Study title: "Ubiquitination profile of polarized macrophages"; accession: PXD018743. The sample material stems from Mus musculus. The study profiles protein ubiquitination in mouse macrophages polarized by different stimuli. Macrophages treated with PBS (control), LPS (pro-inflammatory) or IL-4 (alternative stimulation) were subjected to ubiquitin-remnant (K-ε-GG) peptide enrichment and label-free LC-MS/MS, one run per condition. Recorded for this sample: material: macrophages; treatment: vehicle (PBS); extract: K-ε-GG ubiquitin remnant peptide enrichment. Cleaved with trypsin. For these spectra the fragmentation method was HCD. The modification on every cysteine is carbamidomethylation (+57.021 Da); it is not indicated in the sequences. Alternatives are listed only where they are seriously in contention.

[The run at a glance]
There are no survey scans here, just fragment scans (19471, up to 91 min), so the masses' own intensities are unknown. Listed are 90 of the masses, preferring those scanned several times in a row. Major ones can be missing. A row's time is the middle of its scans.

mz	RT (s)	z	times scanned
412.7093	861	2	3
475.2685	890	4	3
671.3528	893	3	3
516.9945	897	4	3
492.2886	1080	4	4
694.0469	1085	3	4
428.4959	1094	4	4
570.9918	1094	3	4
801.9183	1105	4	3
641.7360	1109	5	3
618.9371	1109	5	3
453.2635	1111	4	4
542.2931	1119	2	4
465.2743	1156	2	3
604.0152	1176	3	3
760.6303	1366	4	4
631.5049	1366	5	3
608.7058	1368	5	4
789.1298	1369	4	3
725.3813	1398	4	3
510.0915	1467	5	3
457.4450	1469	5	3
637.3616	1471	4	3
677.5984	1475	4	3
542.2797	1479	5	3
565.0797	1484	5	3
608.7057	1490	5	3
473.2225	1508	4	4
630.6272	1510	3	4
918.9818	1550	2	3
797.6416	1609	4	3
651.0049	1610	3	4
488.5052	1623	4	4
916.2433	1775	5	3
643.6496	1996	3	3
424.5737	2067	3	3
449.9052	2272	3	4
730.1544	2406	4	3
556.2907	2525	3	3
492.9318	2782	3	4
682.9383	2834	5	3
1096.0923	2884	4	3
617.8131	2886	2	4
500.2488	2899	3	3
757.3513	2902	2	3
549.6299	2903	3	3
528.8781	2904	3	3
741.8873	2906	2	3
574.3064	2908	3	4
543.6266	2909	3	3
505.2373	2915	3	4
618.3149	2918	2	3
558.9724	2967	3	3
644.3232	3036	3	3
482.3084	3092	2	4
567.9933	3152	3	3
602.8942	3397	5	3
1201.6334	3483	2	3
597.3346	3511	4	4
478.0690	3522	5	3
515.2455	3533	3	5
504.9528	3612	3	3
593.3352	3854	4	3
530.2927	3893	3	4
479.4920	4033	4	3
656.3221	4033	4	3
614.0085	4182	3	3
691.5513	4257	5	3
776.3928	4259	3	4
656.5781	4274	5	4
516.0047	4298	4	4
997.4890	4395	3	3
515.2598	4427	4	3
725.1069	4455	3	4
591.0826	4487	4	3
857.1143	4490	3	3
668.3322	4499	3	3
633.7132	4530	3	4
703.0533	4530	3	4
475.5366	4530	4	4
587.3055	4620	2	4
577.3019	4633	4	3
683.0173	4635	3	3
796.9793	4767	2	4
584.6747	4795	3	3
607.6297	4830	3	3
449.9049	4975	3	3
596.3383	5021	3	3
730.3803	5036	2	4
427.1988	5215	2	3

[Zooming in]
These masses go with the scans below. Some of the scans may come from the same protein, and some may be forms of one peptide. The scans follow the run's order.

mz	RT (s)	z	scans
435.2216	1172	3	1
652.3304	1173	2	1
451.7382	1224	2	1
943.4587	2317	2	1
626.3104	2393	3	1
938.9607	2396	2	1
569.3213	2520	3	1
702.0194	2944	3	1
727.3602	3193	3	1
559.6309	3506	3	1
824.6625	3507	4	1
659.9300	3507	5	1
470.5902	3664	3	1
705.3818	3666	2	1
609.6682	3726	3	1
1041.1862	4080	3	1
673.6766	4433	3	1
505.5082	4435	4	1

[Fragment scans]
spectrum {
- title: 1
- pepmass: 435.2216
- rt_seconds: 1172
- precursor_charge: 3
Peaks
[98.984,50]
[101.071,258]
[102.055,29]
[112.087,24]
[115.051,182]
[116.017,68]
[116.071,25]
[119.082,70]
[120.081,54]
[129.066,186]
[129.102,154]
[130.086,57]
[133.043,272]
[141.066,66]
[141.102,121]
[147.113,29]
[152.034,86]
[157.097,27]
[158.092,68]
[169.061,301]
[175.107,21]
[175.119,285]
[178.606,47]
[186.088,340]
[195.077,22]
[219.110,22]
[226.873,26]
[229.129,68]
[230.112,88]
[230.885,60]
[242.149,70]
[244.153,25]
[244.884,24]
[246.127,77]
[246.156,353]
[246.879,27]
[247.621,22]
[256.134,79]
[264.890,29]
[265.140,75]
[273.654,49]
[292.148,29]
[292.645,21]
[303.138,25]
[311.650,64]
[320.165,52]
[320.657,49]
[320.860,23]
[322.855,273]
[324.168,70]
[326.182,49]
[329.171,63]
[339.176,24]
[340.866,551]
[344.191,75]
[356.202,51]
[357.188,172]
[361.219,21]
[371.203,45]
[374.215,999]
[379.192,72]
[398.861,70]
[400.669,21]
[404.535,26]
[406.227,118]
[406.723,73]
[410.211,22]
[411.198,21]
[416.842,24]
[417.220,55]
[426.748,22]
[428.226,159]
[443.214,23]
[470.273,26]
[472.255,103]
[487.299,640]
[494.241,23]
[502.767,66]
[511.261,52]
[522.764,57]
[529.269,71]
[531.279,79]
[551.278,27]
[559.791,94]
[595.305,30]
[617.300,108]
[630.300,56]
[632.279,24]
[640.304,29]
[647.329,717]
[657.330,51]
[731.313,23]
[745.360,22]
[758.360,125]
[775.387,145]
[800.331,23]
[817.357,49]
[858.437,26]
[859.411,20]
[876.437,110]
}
Explained peaks: 101.071 Q immonium | 112.087 R-NH3 immonium | 133.043 C(cam) immonium | 158.092 a2 | 169.061 b2-NH3 | 175.119 y1 | 186.088 b2 | 229.129 y2-NH3 | 230.112 internal TQ | 242.149 internal LQ | 244.153 y4(2+) | 246.156 y2 | 256.134 b4-H2O(2+) | 265.140 b4(2+) | 320.165 b5-H2O(2+) | 320.657 b5-NH3(2+) | 324.168 y5(2+) | 326.182 internal K(+114.04)T-H2O | 329.171 b5(2+) | 344.191 internal K(+114.04)T | 356.202 y3-H2O | 357.188 y3-NH3 | 371.203 internal QK(+114.04) | 374.215 y3 | 400.669 b6-NH3(2+) | 410.211 b3-H2O | 411.198 b3-NH3 | 428.226 b3 | 470.273 y4-NH3 | 472.255 internal QK(+114.04)T | 487.299 y4 | 511.261 b4-H2O | 529.269 b4 | 551.278 y8-NH3(2+) | 559.791 y8(2+) | 630.300 y5-NH3 | 632.279 internal K(+114.04)TQC | 640.304 b5-NH3 | 647.329 y5 | 657.330 b5 | 758.360 y6-NH3 | 775.387 y6 | 800.331 b6-NH3 | 817.357 b6 | 859.411 y7-NH3 | 876.437 y7
Top candidate: GQK(+114.04)TQCLQAR
Confidence in the match: 99%
Competing matches: n/a
Source protein: Hexokinase-3 (Hk3, Q3TRM8)

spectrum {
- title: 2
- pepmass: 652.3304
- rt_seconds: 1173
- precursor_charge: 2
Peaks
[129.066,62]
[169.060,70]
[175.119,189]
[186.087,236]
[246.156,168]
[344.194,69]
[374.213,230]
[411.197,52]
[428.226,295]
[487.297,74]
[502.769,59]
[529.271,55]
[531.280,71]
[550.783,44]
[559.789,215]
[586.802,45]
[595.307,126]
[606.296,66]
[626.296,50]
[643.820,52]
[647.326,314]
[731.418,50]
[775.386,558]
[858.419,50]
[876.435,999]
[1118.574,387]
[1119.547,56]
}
Same neutral mass as scan 1, in a different charge state and at about the same time. The peaks in common include scan 1's y1, y2, y3, y4, y5, y6, y7 and y8(2+).
Explained peaks: 169.060 b2-NH3 | 175.119 y1 | 186.087 b2 | 246.156 y2 | 344.194 internal K(+114.04)T | 374.213 y3 | 411.197 b3-NH3 | 428.226 b3 | 487.297 y4 | 529.271 b4 | 550.783 y8-H2O(2+) | 559.789 y8(2+) | 643.820 parent-NH3(2+) | 647.326 y5 | 775.386 y6 | 858.419 y7-H2O | 876.435 y7 | 1118.574 y8
Top candidate: GQK(+114.04)TQCLQAR
Confidence in the match: 99%
Competing matches: n/a
Source protein: Hexokinase-3 (Hk3, Q3TRM8)

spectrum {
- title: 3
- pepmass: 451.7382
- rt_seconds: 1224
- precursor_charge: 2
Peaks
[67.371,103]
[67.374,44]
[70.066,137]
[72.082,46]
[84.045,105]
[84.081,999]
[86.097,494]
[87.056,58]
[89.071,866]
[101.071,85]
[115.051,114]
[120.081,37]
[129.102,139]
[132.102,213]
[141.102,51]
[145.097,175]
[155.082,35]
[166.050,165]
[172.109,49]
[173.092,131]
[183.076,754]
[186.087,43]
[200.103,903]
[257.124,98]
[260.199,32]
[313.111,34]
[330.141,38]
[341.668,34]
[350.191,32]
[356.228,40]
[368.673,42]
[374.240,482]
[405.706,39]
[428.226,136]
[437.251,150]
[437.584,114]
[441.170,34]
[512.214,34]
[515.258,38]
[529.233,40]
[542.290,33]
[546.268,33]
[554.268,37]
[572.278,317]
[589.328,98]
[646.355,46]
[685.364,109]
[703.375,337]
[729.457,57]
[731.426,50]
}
Explained peaks: 84.045 Q-NH3 immonium | 86.097 L/I immonium | 101.071 Q immonium | 132.102 y1 | 172.109 a2 | 183.076 b2-NH3 | 186.087 internal QG | 200.103 b2 | 257.124 b3 | 330.141 internal QGSG | 356.228 y2-H2O | 374.240 y2 | 428.226 internal GQK(+114.04) | 512.214 b6-NH3 | 515.258 internal SGQK(+114.04) | 529.233 b6 | 542.290 y4-NH3 | 646.355 y5 | 685.364 y6-H2O | 703.375 y6
Top candidate: AQGSGQK(+114.04)L
Confidence in the match: 95%
Competing matches: n/a
Source protein: Hexokinase-3 (Hk3, Q3TRM8)

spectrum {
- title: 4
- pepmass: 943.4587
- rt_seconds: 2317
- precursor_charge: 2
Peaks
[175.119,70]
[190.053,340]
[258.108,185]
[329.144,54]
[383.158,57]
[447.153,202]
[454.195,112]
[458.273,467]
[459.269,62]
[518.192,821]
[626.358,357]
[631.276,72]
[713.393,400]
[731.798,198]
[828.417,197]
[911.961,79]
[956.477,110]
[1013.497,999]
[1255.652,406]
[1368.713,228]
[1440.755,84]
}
Explained peaks: 175.119 y1 | 190.053 b1 | 258.108 internal EQ | 329.144 internal EQA | 383.158 b3-CH4SO | 447.153 b3 | 454.195 b4-CH4SO | 458.273 y4 | 518.192 b4 | 626.358 y6 | 631.276 b5 | 713.393 y7 | 828.417 y8 | 956.477 y9 | 1013.497 y10 | 1255.652 y11 | 1368.713 y12
Top candidate: (+42.01)-M(+15.99)EQALK(+114.04)GQDSPAPSVR
Confidence in the match: 99%
Competing matches: n/a
Source protein: Hexokinase-3 (Hk3, Q3TRM8)

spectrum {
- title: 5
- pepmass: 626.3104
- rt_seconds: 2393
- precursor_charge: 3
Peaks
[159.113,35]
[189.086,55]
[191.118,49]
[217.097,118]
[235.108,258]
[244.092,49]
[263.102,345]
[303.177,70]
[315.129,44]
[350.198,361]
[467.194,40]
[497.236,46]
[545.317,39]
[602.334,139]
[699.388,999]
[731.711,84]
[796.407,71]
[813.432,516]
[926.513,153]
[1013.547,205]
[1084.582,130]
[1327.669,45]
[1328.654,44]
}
Explained peaks: 189.086 internal TS | 235.108 a2 | 244.092 internal DQ | 263.102 b2 | 303.177 y2 | 315.129 internal DQA | 350.198 y5(2+) | 545.317 y3 | 602.334 y4 | 699.388 y5 | 796.407 y6-NH3 | 813.432 y6 | 926.513 y7 | 1013.547 y8 | 1084.582 y9 | 1327.669 y11
Top candidate: FDTSVDQASINPGK(+114.04)QR
Confidence in the match: 99%
Competing matches: n/a
Source protein: Hexokinase-3 (Hk3, Q3TRM8)

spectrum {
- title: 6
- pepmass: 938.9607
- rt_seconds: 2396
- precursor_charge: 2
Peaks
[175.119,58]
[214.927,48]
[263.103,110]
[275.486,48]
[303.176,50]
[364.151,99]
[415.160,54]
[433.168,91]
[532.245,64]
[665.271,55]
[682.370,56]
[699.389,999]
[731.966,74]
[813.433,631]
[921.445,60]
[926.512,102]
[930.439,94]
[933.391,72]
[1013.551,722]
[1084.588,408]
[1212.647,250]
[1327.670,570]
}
The same neutral mass as scan 5, at another charge and at about the same time. The peaks in common include that scan's b2, y2, y5, y6, y7, y8, y9 and y11.
Explained peaks: 175.119 y1 | 263.103 b2 | 303.176 y2 | 364.151 b3 | 433.168 b4-H2O | 532.245 b5-H2O | 665.271 b6 | 682.370 y5-NH3 | 699.389 y5 | 813.433 y6 | 926.512 y7 | 930.439 parent-NH3(2+) | 933.391 b9-H2O | 1013.551 y8 | 1084.588 y9 | 1212.647 y10 | 1327.670 y11
Top candidate: FDTSVDQASINPGK(+114.04)QR
Confidence in the match: 99%
Competing matches: n/a
Source protein: Hexokinase-3 (Hk3, Q3TRM8)

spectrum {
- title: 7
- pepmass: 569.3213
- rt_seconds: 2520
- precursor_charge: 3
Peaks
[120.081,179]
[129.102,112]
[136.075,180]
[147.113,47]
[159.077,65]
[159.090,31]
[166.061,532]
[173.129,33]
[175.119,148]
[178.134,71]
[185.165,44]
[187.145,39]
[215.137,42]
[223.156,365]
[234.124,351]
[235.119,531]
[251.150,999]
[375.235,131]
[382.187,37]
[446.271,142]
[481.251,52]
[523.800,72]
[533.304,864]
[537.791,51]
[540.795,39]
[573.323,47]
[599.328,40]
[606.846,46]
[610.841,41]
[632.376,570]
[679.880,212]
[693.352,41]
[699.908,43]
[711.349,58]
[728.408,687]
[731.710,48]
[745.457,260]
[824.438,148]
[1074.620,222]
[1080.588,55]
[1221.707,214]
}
Explained peaks: 120.081 F immonium | 159.077 internal SA | 175.119 y1 | 223.156 a2 | 235.119 internal HP | 251.150 b2 | 375.235 y3 | 382.187 internal PHF | 446.271 y4 | 481.251 b7(2+) | 533.304 y5 | 537.791 b8(2+) | 632.376 y6 | 679.880 y11(2+) | 728.408 y12(2+) | 745.457 y7 | 824.438 internal PHFSK(+114.04)L | 1074.620 y9 | 1221.707 y10
Top candidate: LHPHFSK(+114.04)LVSATVR
Confidence in the match: 99%
Competing matches: n/a
Source protein: Hexokinase-3 (Hk3, Q3TRM8)

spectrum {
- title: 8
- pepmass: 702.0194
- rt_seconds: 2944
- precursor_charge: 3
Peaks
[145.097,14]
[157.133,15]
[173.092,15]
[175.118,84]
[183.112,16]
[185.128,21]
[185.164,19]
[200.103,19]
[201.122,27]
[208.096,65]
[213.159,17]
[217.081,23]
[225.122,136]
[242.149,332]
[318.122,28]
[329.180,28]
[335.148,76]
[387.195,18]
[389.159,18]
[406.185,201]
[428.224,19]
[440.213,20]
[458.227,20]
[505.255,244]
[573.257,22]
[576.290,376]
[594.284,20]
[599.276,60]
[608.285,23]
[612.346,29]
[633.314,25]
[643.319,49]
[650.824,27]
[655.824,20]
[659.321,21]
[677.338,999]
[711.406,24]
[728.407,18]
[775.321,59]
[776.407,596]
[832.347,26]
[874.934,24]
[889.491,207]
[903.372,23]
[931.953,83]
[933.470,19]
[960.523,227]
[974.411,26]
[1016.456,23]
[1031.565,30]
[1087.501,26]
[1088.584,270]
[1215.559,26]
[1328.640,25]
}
Explained peaks: 145.097 internal TA-CO | 157.133 internal AL-CO | 173.092 internal TA | 175.118 y1 | 183.112 internal VT-H2O | 185.128 internal AL | 185.164 internal LV-CO | 200.103 internal GAA | 201.122 internal VT | 213.159 internal LV | 217.081 internal SE | 225.122 b2-NH3 | 242.149 b2 | 318.122 y2-NH3 | 329.180 b3 | 335.148 y2 | 387.195 internal SGK(+114.04) | 389.159 y3-NH3 | 406.185 y3 | 428.224 internal GK(+114.04)GA | 440.213 b4-H2O | 458.227 b4 | 505.255 y4 | 576.290 y5 | 599.276 b12-H2O(2+) | 608.285 b12(2+) | 655.824 b13-H2O(2+) | 659.321 y6-H2O | 677.338 y6 | 776.407 y7 | 889.491 y8 | 931.953 y18(2+) | 960.523 y9 | 1016.456 b9 | 1031.565 y10 | 1088.584 y11 | 1215.559 b12 | 1328.640 b13
Top candidate: LQSEDGSGK(+114.04)GAALVTAVACR
Confidence in the match: 99%
Competing matches: n/a
Source protein: Hexokinase-3 (Hk3, Q3TRM8)

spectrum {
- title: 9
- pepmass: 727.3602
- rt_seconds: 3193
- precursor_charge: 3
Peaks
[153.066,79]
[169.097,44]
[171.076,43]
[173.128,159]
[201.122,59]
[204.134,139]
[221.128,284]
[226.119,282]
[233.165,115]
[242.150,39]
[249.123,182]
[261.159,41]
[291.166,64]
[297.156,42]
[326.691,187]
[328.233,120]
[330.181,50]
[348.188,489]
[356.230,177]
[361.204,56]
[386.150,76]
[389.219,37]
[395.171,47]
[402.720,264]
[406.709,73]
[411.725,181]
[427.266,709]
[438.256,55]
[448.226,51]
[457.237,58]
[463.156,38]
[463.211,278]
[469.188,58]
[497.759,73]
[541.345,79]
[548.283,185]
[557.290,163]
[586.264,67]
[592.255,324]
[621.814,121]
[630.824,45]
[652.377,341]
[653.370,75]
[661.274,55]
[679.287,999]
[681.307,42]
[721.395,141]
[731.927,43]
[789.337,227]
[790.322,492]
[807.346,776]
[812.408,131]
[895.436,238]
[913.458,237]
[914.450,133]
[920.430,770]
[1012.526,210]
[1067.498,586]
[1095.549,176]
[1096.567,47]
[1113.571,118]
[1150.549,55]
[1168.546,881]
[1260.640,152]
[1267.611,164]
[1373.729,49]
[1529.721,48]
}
Explained peaks: 169.097 internal AP | 173.128 internal TV-CO | 201.122 internal TV | 204.134 y2 | 221.128 internal TF-CO | 226.119 internal PQ | 233.165 internal FL-CO | 242.150 internal LQ | 249.123 internal TF | 261.159 internal FL | 291.166 y3 | 297.156 internal APQ | 326.691 b5(2+) | 328.233 a2 | 330.181 y4-H2O | 348.188 y4 | 356.230 b2 | 386.150 internal PQC | 389.219 internal FLQ | 395.171 y8-H2O(2+) | 406.709 b6(2+) | 427.266 b3 | 448.226 b7-H2O(2+) | 457.237 b7(2+) | 463.211 y5 | 497.759 b8-H2O(2+) | 548.283 b9-H2O(2+) | 557.290 b9(2+) | 586.264 internal PQCTV | 592.255 y6 | 621.814 b10-H2O(2+) | 630.824 b10(2+) | 652.377 b5 | 661.274 y7-H2O | 679.287 y7 | 789.337 y8-H2O | 790.322 y8-NH3 | 807.346 y8 | 812.408 b6 | 895.436 b7-H2O | 913.458 b7 | 920.430 y9 | 1012.526 b8 | 1067.498 y10 | 1095.549 b9-H2O | 1113.571 b9 | 1150.549 y11-H2O | 1168.546 y11 | 1260.640 b10 | 1267.611 y12 | 1373.729 b11
Top candidate: K(+114.04)LAPQCTVTFLQSEDGSGK
Confidence in the match: 99%
Competing matches: n/a
Source protein: Hexokinase-3 (Hk3, Q3TRM8)

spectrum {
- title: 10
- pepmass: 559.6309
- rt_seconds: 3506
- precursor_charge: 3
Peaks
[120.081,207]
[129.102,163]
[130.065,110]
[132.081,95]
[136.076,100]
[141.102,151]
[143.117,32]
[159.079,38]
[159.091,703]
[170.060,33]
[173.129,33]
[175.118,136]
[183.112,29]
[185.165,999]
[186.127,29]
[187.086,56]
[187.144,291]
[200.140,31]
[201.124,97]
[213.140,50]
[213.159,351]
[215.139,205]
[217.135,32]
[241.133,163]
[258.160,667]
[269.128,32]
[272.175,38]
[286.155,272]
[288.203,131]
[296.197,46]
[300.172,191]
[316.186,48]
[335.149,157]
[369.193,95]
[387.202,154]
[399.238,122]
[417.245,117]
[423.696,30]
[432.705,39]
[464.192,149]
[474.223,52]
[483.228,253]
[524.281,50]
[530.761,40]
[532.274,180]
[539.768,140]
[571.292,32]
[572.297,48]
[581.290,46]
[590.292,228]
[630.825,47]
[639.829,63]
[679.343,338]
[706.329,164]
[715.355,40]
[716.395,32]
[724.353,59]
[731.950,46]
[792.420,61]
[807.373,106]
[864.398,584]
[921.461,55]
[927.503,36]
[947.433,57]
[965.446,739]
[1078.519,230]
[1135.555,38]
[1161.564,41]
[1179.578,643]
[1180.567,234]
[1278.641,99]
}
Explained peaks: 159.091 W immonium | 173.129 internal VT-CO | 175.118 y1 | 183.112 internal VT-H2O | 185.165 a2 | 187.144 internal TL-CO | 201.124 internal VT | 213.159 b2 | 215.139 internal TL | 258.160 internal WV-CO | 272.175 internal LW-CO | 286.155 internal WV | 300.172 internal LW | 316.186 internal TLT | 335.149 y2 | 369.193 internal WVT-H2O | 387.202 internal WVT | 399.238 b3 | 423.696 y6-H2O(2+) | 432.705 y6(2+) | 464.192 y3 | 474.223 y7-H2O(2+) | 483.228 y7(2+) | 530.761 y8-H2O(2+) | 539.768 y8(2+) | 581.290 y9-H2O(2+) | 590.292 y9(2+) | 630.825 y10-H2O(2+) | 639.829 y10(2+) | 706.329 y4 | 724.353 y11-NH3(2+) | 807.373 y5 | 864.398 y6 | 947.433 y7-H2O | 965.446 y7 | 1078.519 y8 | 1161.564 y9-H2O | 1179.578 y9 | 1278.641 y10
Top candidate: VLWVTLTGTK(+114.04)ECR
Confidence in the match: 99%
Competing matches: n/a
Source protein: Hexokinase-3 (Hk3, Q3TRM8)

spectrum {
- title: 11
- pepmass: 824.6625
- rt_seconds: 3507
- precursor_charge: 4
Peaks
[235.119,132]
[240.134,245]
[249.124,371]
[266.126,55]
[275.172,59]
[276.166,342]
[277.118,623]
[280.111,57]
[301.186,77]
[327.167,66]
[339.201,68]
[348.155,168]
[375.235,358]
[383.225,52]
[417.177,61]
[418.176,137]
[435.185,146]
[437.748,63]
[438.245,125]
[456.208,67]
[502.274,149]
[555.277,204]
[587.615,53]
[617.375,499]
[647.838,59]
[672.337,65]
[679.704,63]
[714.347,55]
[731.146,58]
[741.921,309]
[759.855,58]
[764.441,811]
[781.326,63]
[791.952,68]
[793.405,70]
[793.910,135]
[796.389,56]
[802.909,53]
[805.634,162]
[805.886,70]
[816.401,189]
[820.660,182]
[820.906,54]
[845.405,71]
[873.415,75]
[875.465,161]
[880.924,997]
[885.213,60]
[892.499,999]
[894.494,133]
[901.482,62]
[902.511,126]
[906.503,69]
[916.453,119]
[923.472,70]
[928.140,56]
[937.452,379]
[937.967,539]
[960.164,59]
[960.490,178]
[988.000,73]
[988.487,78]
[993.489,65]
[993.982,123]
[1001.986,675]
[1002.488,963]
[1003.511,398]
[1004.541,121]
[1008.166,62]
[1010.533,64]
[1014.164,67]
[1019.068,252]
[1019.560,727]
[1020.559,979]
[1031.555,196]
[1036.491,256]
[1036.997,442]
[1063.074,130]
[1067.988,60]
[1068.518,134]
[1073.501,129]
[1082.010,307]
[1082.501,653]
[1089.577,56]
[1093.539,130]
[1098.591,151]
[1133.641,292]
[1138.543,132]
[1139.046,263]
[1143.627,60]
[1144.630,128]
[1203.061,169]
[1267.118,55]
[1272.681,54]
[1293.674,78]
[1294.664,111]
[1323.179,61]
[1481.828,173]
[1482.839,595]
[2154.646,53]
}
Explained peaks: 235.119 internal PH | 240.134 b3-H2O | 276.166 y2 | 375.235 y3 | 418.176 b4 | 437.748 y6-H2O(2+) | 438.245 y6-NH3(2+) | 502.274 y7-NH3(2+) | 587.615 b17(3+) | 617.375 y4 | 759.855 b15(2+) | 764.441 y5 | 781.326 b7 | 816.401 b16(2+) | 875.465 y6-NH3 | 880.924 b17(2+) | 892.499 y6 | 960.164 y24(3+) | 960.490 y24(3+) isotope | 1001.986 b19(2+) | 1002.488 b19(2+) isotope | 1020.559 y7 | 1082.010 b20(2+) | 1133.641 y8 | 1138.543 b21(2+) | 1139.046 b21(2+) isotope | 1293.674 y9
Top candidate: ASVCPHEGVPRPSGSLELECLQQFK(+114.04)VTR
Confidence in the match: 99%
Competing matches: n/a
Source protein: Hexokinase-3 (Hk3, Q3TRM8)

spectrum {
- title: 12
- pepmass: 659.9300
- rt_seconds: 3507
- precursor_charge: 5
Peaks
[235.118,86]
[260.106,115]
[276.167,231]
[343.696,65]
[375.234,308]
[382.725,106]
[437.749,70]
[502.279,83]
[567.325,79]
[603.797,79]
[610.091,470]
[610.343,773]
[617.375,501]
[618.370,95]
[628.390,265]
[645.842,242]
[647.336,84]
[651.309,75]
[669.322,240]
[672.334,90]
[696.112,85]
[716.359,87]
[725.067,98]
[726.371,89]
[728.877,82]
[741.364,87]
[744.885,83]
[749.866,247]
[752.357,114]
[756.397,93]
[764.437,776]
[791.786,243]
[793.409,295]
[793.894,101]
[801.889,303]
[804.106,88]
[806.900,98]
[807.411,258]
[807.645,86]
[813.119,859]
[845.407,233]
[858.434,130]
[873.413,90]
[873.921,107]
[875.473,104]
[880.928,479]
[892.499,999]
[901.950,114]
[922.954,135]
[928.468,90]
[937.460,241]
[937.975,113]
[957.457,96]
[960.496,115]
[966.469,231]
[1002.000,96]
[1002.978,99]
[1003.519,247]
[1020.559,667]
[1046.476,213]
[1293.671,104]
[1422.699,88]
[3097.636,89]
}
The same neutral mass as scan 11, at another charge and at about the same time. Shared peaks include scan 11's b19(2+), y2, y3, y4, y5, y6, y7 and y9.
Explained peaks: 235.118 internal PH | 260.106 internal VC | 276.167 y2 | 375.234 y3 | 382.725 y5(2+) | 437.749 y6-H2O(2+) | 502.279 y7-NH3(2+) | 567.325 y8(2+) | 617.375 y4 | 647.336 y9(2+) | 764.437 y5 | 807.411 b16-H2O(2+) | 875.473 y6-NH3 | 880.928 b17(2+) | 892.499 y6 | 928.468 b18-H2O(2+) | 937.460 b18(2+) | 1002.000 b19(2+) | 1003.519 y7-NH3 | 1020.559 y7 | 1293.671 y9 | 1422.699 y10
Top candidate: ASVCPHEGVPRPSGSLELECLQQFK(+114.04)VTR
Confidence in the match: 90%
Competing matches: n/a
Source protein: Hexokinase-3 (Hk3, Q3TRM8)

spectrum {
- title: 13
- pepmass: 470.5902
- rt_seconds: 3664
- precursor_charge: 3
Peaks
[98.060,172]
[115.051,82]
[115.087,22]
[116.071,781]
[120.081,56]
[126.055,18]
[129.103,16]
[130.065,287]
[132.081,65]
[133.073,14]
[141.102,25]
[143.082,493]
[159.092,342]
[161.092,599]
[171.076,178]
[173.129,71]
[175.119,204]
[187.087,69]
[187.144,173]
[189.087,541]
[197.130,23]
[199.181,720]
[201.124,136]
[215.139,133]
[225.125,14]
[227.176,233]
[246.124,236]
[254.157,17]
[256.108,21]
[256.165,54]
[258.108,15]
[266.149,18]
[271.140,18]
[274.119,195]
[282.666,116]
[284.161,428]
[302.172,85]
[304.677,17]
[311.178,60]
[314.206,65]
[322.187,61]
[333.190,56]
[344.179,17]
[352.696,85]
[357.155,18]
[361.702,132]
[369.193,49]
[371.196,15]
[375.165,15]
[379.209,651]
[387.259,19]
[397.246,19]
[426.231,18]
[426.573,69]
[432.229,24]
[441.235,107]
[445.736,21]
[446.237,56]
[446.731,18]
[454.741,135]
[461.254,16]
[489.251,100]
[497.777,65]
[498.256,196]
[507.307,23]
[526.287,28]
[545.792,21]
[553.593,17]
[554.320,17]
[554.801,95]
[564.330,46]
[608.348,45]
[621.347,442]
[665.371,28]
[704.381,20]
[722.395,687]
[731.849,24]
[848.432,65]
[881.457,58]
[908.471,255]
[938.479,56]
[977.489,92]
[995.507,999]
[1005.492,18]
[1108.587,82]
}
Explained peaks: 120.081 F immonium | 159.092 W immonium | 161.092 a2 | 171.076 b2-H2O | 173.129 internal IS-CO | 175.119 y1 | 187.144 internal TL-CO | 189.087 b2 | 197.130 internal TL-H2O | 199.181 internal LI-CO | 201.124 internal IS | 215.139 internal TL | 227.176 internal LI | 246.124 internal SW-CO | 256.108 internal SW-H2O | 274.119 internal SW | 284.161 b3-H2O | 302.172 b3 | 311.178 y4(2+) | 314.206 internal LIS | 322.187 y2 | 352.696 y5-H2O(2+) | 357.155 internal SWT-H2O | 361.702 y5(2+) | 375.165 internal SWT | 379.209 y3 | 397.246 b4-H2O | 445.736 y6-H2O(2+) | 454.741 y6(2+) | 489.251 y7-H2O(2+) | 498.256 y7(2+) | 545.792 y8-H2O(2+) | 554.801 y8(2+) | 621.347 y4 | 704.381 y5-H2O | 722.395 y5 | 908.471 y6 | 977.489 y7-H2O | 995.507 y7 | 1108.587 y8
Top candidate: STLISWTK(+114.04)GFR
Confidence in the match: 99%
Competing matches: n/a
Source protein: Hexokinase-3 (Hk3, Q3TRM8)

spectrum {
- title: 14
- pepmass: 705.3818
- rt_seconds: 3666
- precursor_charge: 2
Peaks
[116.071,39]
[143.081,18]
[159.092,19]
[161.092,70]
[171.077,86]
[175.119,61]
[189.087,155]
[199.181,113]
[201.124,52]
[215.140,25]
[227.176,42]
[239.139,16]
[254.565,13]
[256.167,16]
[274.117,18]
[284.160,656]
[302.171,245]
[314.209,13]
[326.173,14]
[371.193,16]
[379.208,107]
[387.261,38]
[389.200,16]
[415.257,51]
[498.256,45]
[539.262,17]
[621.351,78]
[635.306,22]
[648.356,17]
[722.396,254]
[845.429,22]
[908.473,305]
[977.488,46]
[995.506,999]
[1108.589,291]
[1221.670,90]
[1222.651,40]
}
Same neutral mass as scan 13, at another charge and at about the same time. The peaks in common include scan 13's y1, y3, y4, y5, y6, y7, y7(2+) and y8.
Explained peaks: 159.092 W immonium | 161.092 a2 | 171.077 b2-H2O | 175.119 y1 | 189.087 b2 | 199.181 internal LI-CO | 201.124 internal IS | 215.140 internal TL | 227.176 internal LI | 274.117 internal SW | 284.160 b3-H2O | 302.171 b3 | 314.209 internal LIS | 379.208 y3 | 387.261 a4 | 415.257 b4 | 498.256 y7(2+) | 621.351 y4 | 722.396 y5 | 908.473 y6 | 977.488 y7-H2O | 995.506 y7 | 1108.589 y8 | 1221.670 y9
Top candidate: STLISWTK(+114.04)GFR
Confidence in the match: 99%
Competing matches: n/a
Source protein: Hexokinase-3 (Hk3, Q3TRM8)

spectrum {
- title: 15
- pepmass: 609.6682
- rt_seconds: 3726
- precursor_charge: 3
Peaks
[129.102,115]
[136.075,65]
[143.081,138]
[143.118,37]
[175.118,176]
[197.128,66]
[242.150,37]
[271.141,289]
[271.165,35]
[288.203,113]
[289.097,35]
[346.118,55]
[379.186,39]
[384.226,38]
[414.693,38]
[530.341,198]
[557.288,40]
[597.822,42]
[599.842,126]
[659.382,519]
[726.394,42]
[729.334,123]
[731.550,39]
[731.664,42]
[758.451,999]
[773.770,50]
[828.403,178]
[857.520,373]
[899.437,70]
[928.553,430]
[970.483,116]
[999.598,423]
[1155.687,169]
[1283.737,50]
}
Explained peaks: 143.081 b2 | 175.118 y1 | 242.150 internal QL | 271.141 b3 | 288.203 y2 | 289.097 internal CGA | 346.118 internal CGAG | 384.226 b4 | 530.341 y3 | 659.382 y4 | 729.334 b8 | 758.451 y5 | 828.403 b9 | 857.520 y6 | 899.437 b10 | 928.553 y7 | 970.483 b11 | 999.598 y8 | 1155.687 y10 | 1283.737 y12
Top candidate: AAQLCGAGVAAVVEK(+114.04)IR
Confidence in the match: 99%
Competing matches: n/a
Source protein: Hexokinase-3 (Hk3, Q3TRM8)

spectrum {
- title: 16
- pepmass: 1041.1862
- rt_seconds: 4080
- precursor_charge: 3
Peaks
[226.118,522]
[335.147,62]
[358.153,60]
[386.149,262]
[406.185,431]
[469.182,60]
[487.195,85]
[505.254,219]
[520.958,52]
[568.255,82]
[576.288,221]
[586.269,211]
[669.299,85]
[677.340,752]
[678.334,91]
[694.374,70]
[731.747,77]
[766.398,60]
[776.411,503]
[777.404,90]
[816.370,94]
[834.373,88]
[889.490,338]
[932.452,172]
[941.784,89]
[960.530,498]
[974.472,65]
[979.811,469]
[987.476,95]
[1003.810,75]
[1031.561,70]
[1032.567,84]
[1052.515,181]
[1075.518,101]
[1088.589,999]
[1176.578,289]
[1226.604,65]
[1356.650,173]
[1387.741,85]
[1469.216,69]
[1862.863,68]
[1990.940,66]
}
Relative to scan 8, this peptide measures about 1017.50 Da heavier. Shared peaks include scan 8's y4, y5, y6, y7, y8, y9, y10 and y11.
Explained peaks: 226.118 internal PQ | 335.147 y2 | 386.149 internal PQC | 406.185 y3 | 487.195 internal PQCT | 505.254 y4 | 576.288 y5 | 677.340 y6 | 694.374 y13(2+) | 766.398 y15(2+) | 776.411 y7 | 889.490 y8 | 960.530 y9 | 979.811 y27(3+) | 987.476 y19-NH3(2+) | 1031.561 y10 | 1032.567 y10 isotope | 1052.515 y20(2+) | 1088.589 y11 | 1176.578 y22(2+) | 1356.650 y25(2+) | 1387.741 y13 | 1469.216 y27(2+) | 1990.940 y19
Top candidate: LAPQCTVTFLQSEDGSGK(+114.04)GAALVTAVACR
Confidence in the match: 99%
Competing matches: n/a
Source protein: Hexokinase-3 (Hk3, Q3TRM8)

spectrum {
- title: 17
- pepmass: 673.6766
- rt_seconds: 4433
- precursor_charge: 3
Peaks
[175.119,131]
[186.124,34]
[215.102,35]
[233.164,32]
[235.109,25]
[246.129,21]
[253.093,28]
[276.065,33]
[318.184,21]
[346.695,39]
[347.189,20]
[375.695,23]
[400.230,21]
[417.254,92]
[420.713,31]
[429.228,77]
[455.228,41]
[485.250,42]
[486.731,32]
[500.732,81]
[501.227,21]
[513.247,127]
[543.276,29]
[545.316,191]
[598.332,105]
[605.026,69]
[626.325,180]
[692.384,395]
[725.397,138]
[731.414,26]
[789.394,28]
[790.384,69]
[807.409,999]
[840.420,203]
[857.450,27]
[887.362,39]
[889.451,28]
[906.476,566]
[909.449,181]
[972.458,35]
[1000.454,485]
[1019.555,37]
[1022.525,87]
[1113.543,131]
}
Explained peaks: 175.119 y1 | 215.102 internal VD | 233.164 a2 | 253.093 internal DH | 276.065 internal DC | 346.695 y4(2+) | 400.230 y2-NH3 | 417.254 y2 | 420.713 b7(2+) | 485.250 a4 | 500.732 b8(2+) | 513.247 b4 | 545.316 y3 | 598.332 a5 | 626.325 b5 | 692.384 y4 | 725.397 b6 | 789.394 y5-H2O | 790.384 y5-NH3 | 807.409 y5 | 840.420 b7 | 889.451 y6-NH3 | 906.476 y6 | 972.458 a8 | 1000.454 b8 | 1019.555 y7 | 1113.543 b9
Top candidate: LFDHIVDCIVDFQK(+114.04)R
Confidence in the match: 99%
Competing matches: n/a
Source protein: Hexokinase-3 (Hk3, Q3TRM8)

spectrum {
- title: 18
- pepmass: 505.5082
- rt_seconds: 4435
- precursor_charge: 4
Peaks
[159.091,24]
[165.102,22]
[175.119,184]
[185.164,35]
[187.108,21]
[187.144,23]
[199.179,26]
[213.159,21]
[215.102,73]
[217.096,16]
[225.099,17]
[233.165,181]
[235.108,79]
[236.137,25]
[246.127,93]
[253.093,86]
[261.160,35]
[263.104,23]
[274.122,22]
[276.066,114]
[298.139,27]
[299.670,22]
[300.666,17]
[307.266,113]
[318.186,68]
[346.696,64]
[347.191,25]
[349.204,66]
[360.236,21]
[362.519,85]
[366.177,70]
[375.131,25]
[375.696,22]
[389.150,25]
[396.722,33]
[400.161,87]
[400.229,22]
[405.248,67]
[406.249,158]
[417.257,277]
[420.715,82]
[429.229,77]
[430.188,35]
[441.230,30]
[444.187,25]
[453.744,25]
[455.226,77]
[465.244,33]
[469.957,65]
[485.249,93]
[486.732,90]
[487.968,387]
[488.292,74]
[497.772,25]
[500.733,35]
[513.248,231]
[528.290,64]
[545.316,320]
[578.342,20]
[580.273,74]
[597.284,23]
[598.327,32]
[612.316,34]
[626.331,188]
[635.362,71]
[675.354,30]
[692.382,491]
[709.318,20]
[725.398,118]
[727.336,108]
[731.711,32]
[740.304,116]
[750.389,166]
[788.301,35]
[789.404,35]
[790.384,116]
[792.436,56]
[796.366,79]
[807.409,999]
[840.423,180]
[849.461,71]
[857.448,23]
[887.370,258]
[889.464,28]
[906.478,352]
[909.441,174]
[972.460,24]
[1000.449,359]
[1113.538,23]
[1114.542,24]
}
The same neutral mass as scan 17, in a different charge state and at about the same time. Shared peaks include scan 17's b9, y1, y2, y3, y4, y4(2+), y5 and y6.
Explained peaks: 175.119 y1 | 185.164 internal IV-CO | 187.108 internal VD-CO | 213.159 internal IV | 215.102 internal VD | 225.099 internal DH-CO | 233.165 a2 | 235.108 internal FD-CO | 246.127 internal CI-CO | 253.093 internal DH | 261.160 b2 | 263.104 internal FD | 274.122 internal CI | 276.066 internal DC | 346.696 y4(2+) | 366.177 internal DHI | 375.131 internal VDC | 389.150 internal DCI | 400.161 internal FDH | 400.229 y2-NH3 | 417.257 y2 | 420.715 b7(2+) | 453.744 y6(2+) | 465.244 internal DHIV | 485.249 a4 | 500.733 b8(2+) | 513.248 b4 | 528.290 y3-NH3 | 545.316 y3 | 626.331 b5 | 675.354 y4-NH3 | 692.382 y4 | 725.398 b6 | 789.404 y5-H2O | 790.384 y5-NH3 | 807.409 y5 | 840.423 b7 | 906.478 y6 | 972.460 a8 | 1000.449 b8 | 1113.538 b9 | 1114.542 b9 isotope
Top candidate: LFDHIVDCIVDFQK(+114.04)R
Confidence in the match: 99%
Competing matches: n/a
Source protein: Hexokinase-3 (Hk3, Q3TRM8)

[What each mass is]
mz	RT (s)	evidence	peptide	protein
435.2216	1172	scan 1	GQK(+114.04)TQCLQAR	Hk3
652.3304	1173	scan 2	GQK(+114.04)TQCLQAR	Hk3
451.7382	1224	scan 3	AQGSGQK(+114.04)L	Hk3
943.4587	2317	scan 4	(+42.01)-M(+15.99)EQALK(+114.04)GQDSPAPSVR	Hk3
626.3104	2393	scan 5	FDTSVDQASINPGK(+114.04)QR	Hk3
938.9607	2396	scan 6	FDTSVDQASINPGK(+114.04)QR	Hk3
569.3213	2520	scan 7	LHPHFSK(+114.04)LVSATVR	Hk3
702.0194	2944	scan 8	LQSEDGSGK(+114.04)GAALVTAVACR	Hk3
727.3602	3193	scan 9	K(+114.04)LAPQCTVTFLQSEDGSGK	Hk3
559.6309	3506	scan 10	VLWVTLTGTK(+114.04)ECR	Hk3
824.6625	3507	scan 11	ASVCPHEGVPRPSGSLELECLQQFK(+114.04)VTR	Hk3
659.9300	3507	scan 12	ASVCPHEGVPRPSGSLELECLQQFK(+114.04)VTR	Hk3
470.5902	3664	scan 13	STLISWTK(+114.04)GFR	Hk3
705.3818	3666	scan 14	STLISWTK(+114.04)GFR	Hk3
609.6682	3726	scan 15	AAQLCGAGVAAVVEK(+114.04)IR	Hk3
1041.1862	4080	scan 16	LAPQCTVTFLQSEDGSGK(+114.04)GAALVTAVACR	Hk3
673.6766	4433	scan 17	LFDHIVDCIVDFQK(+114.04)R	Hk3
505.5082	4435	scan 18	LFDHIVDCIVDFQK(+114.04)R	Hk3

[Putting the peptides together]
- Scans 1, 2, 3, 4, 5, 6, 7, 8, 9, 10, 11, 12, 13, 14, 15, 16, 17 and 18: 13 peptides of Hexokinase-3 (Hk3, Q3TRM8). These scans cover residues 15-42, 56-71, 103-115, 177-187, 572-593, 730-745, 775-784, 835-851 and 872-915 of its 922 residues.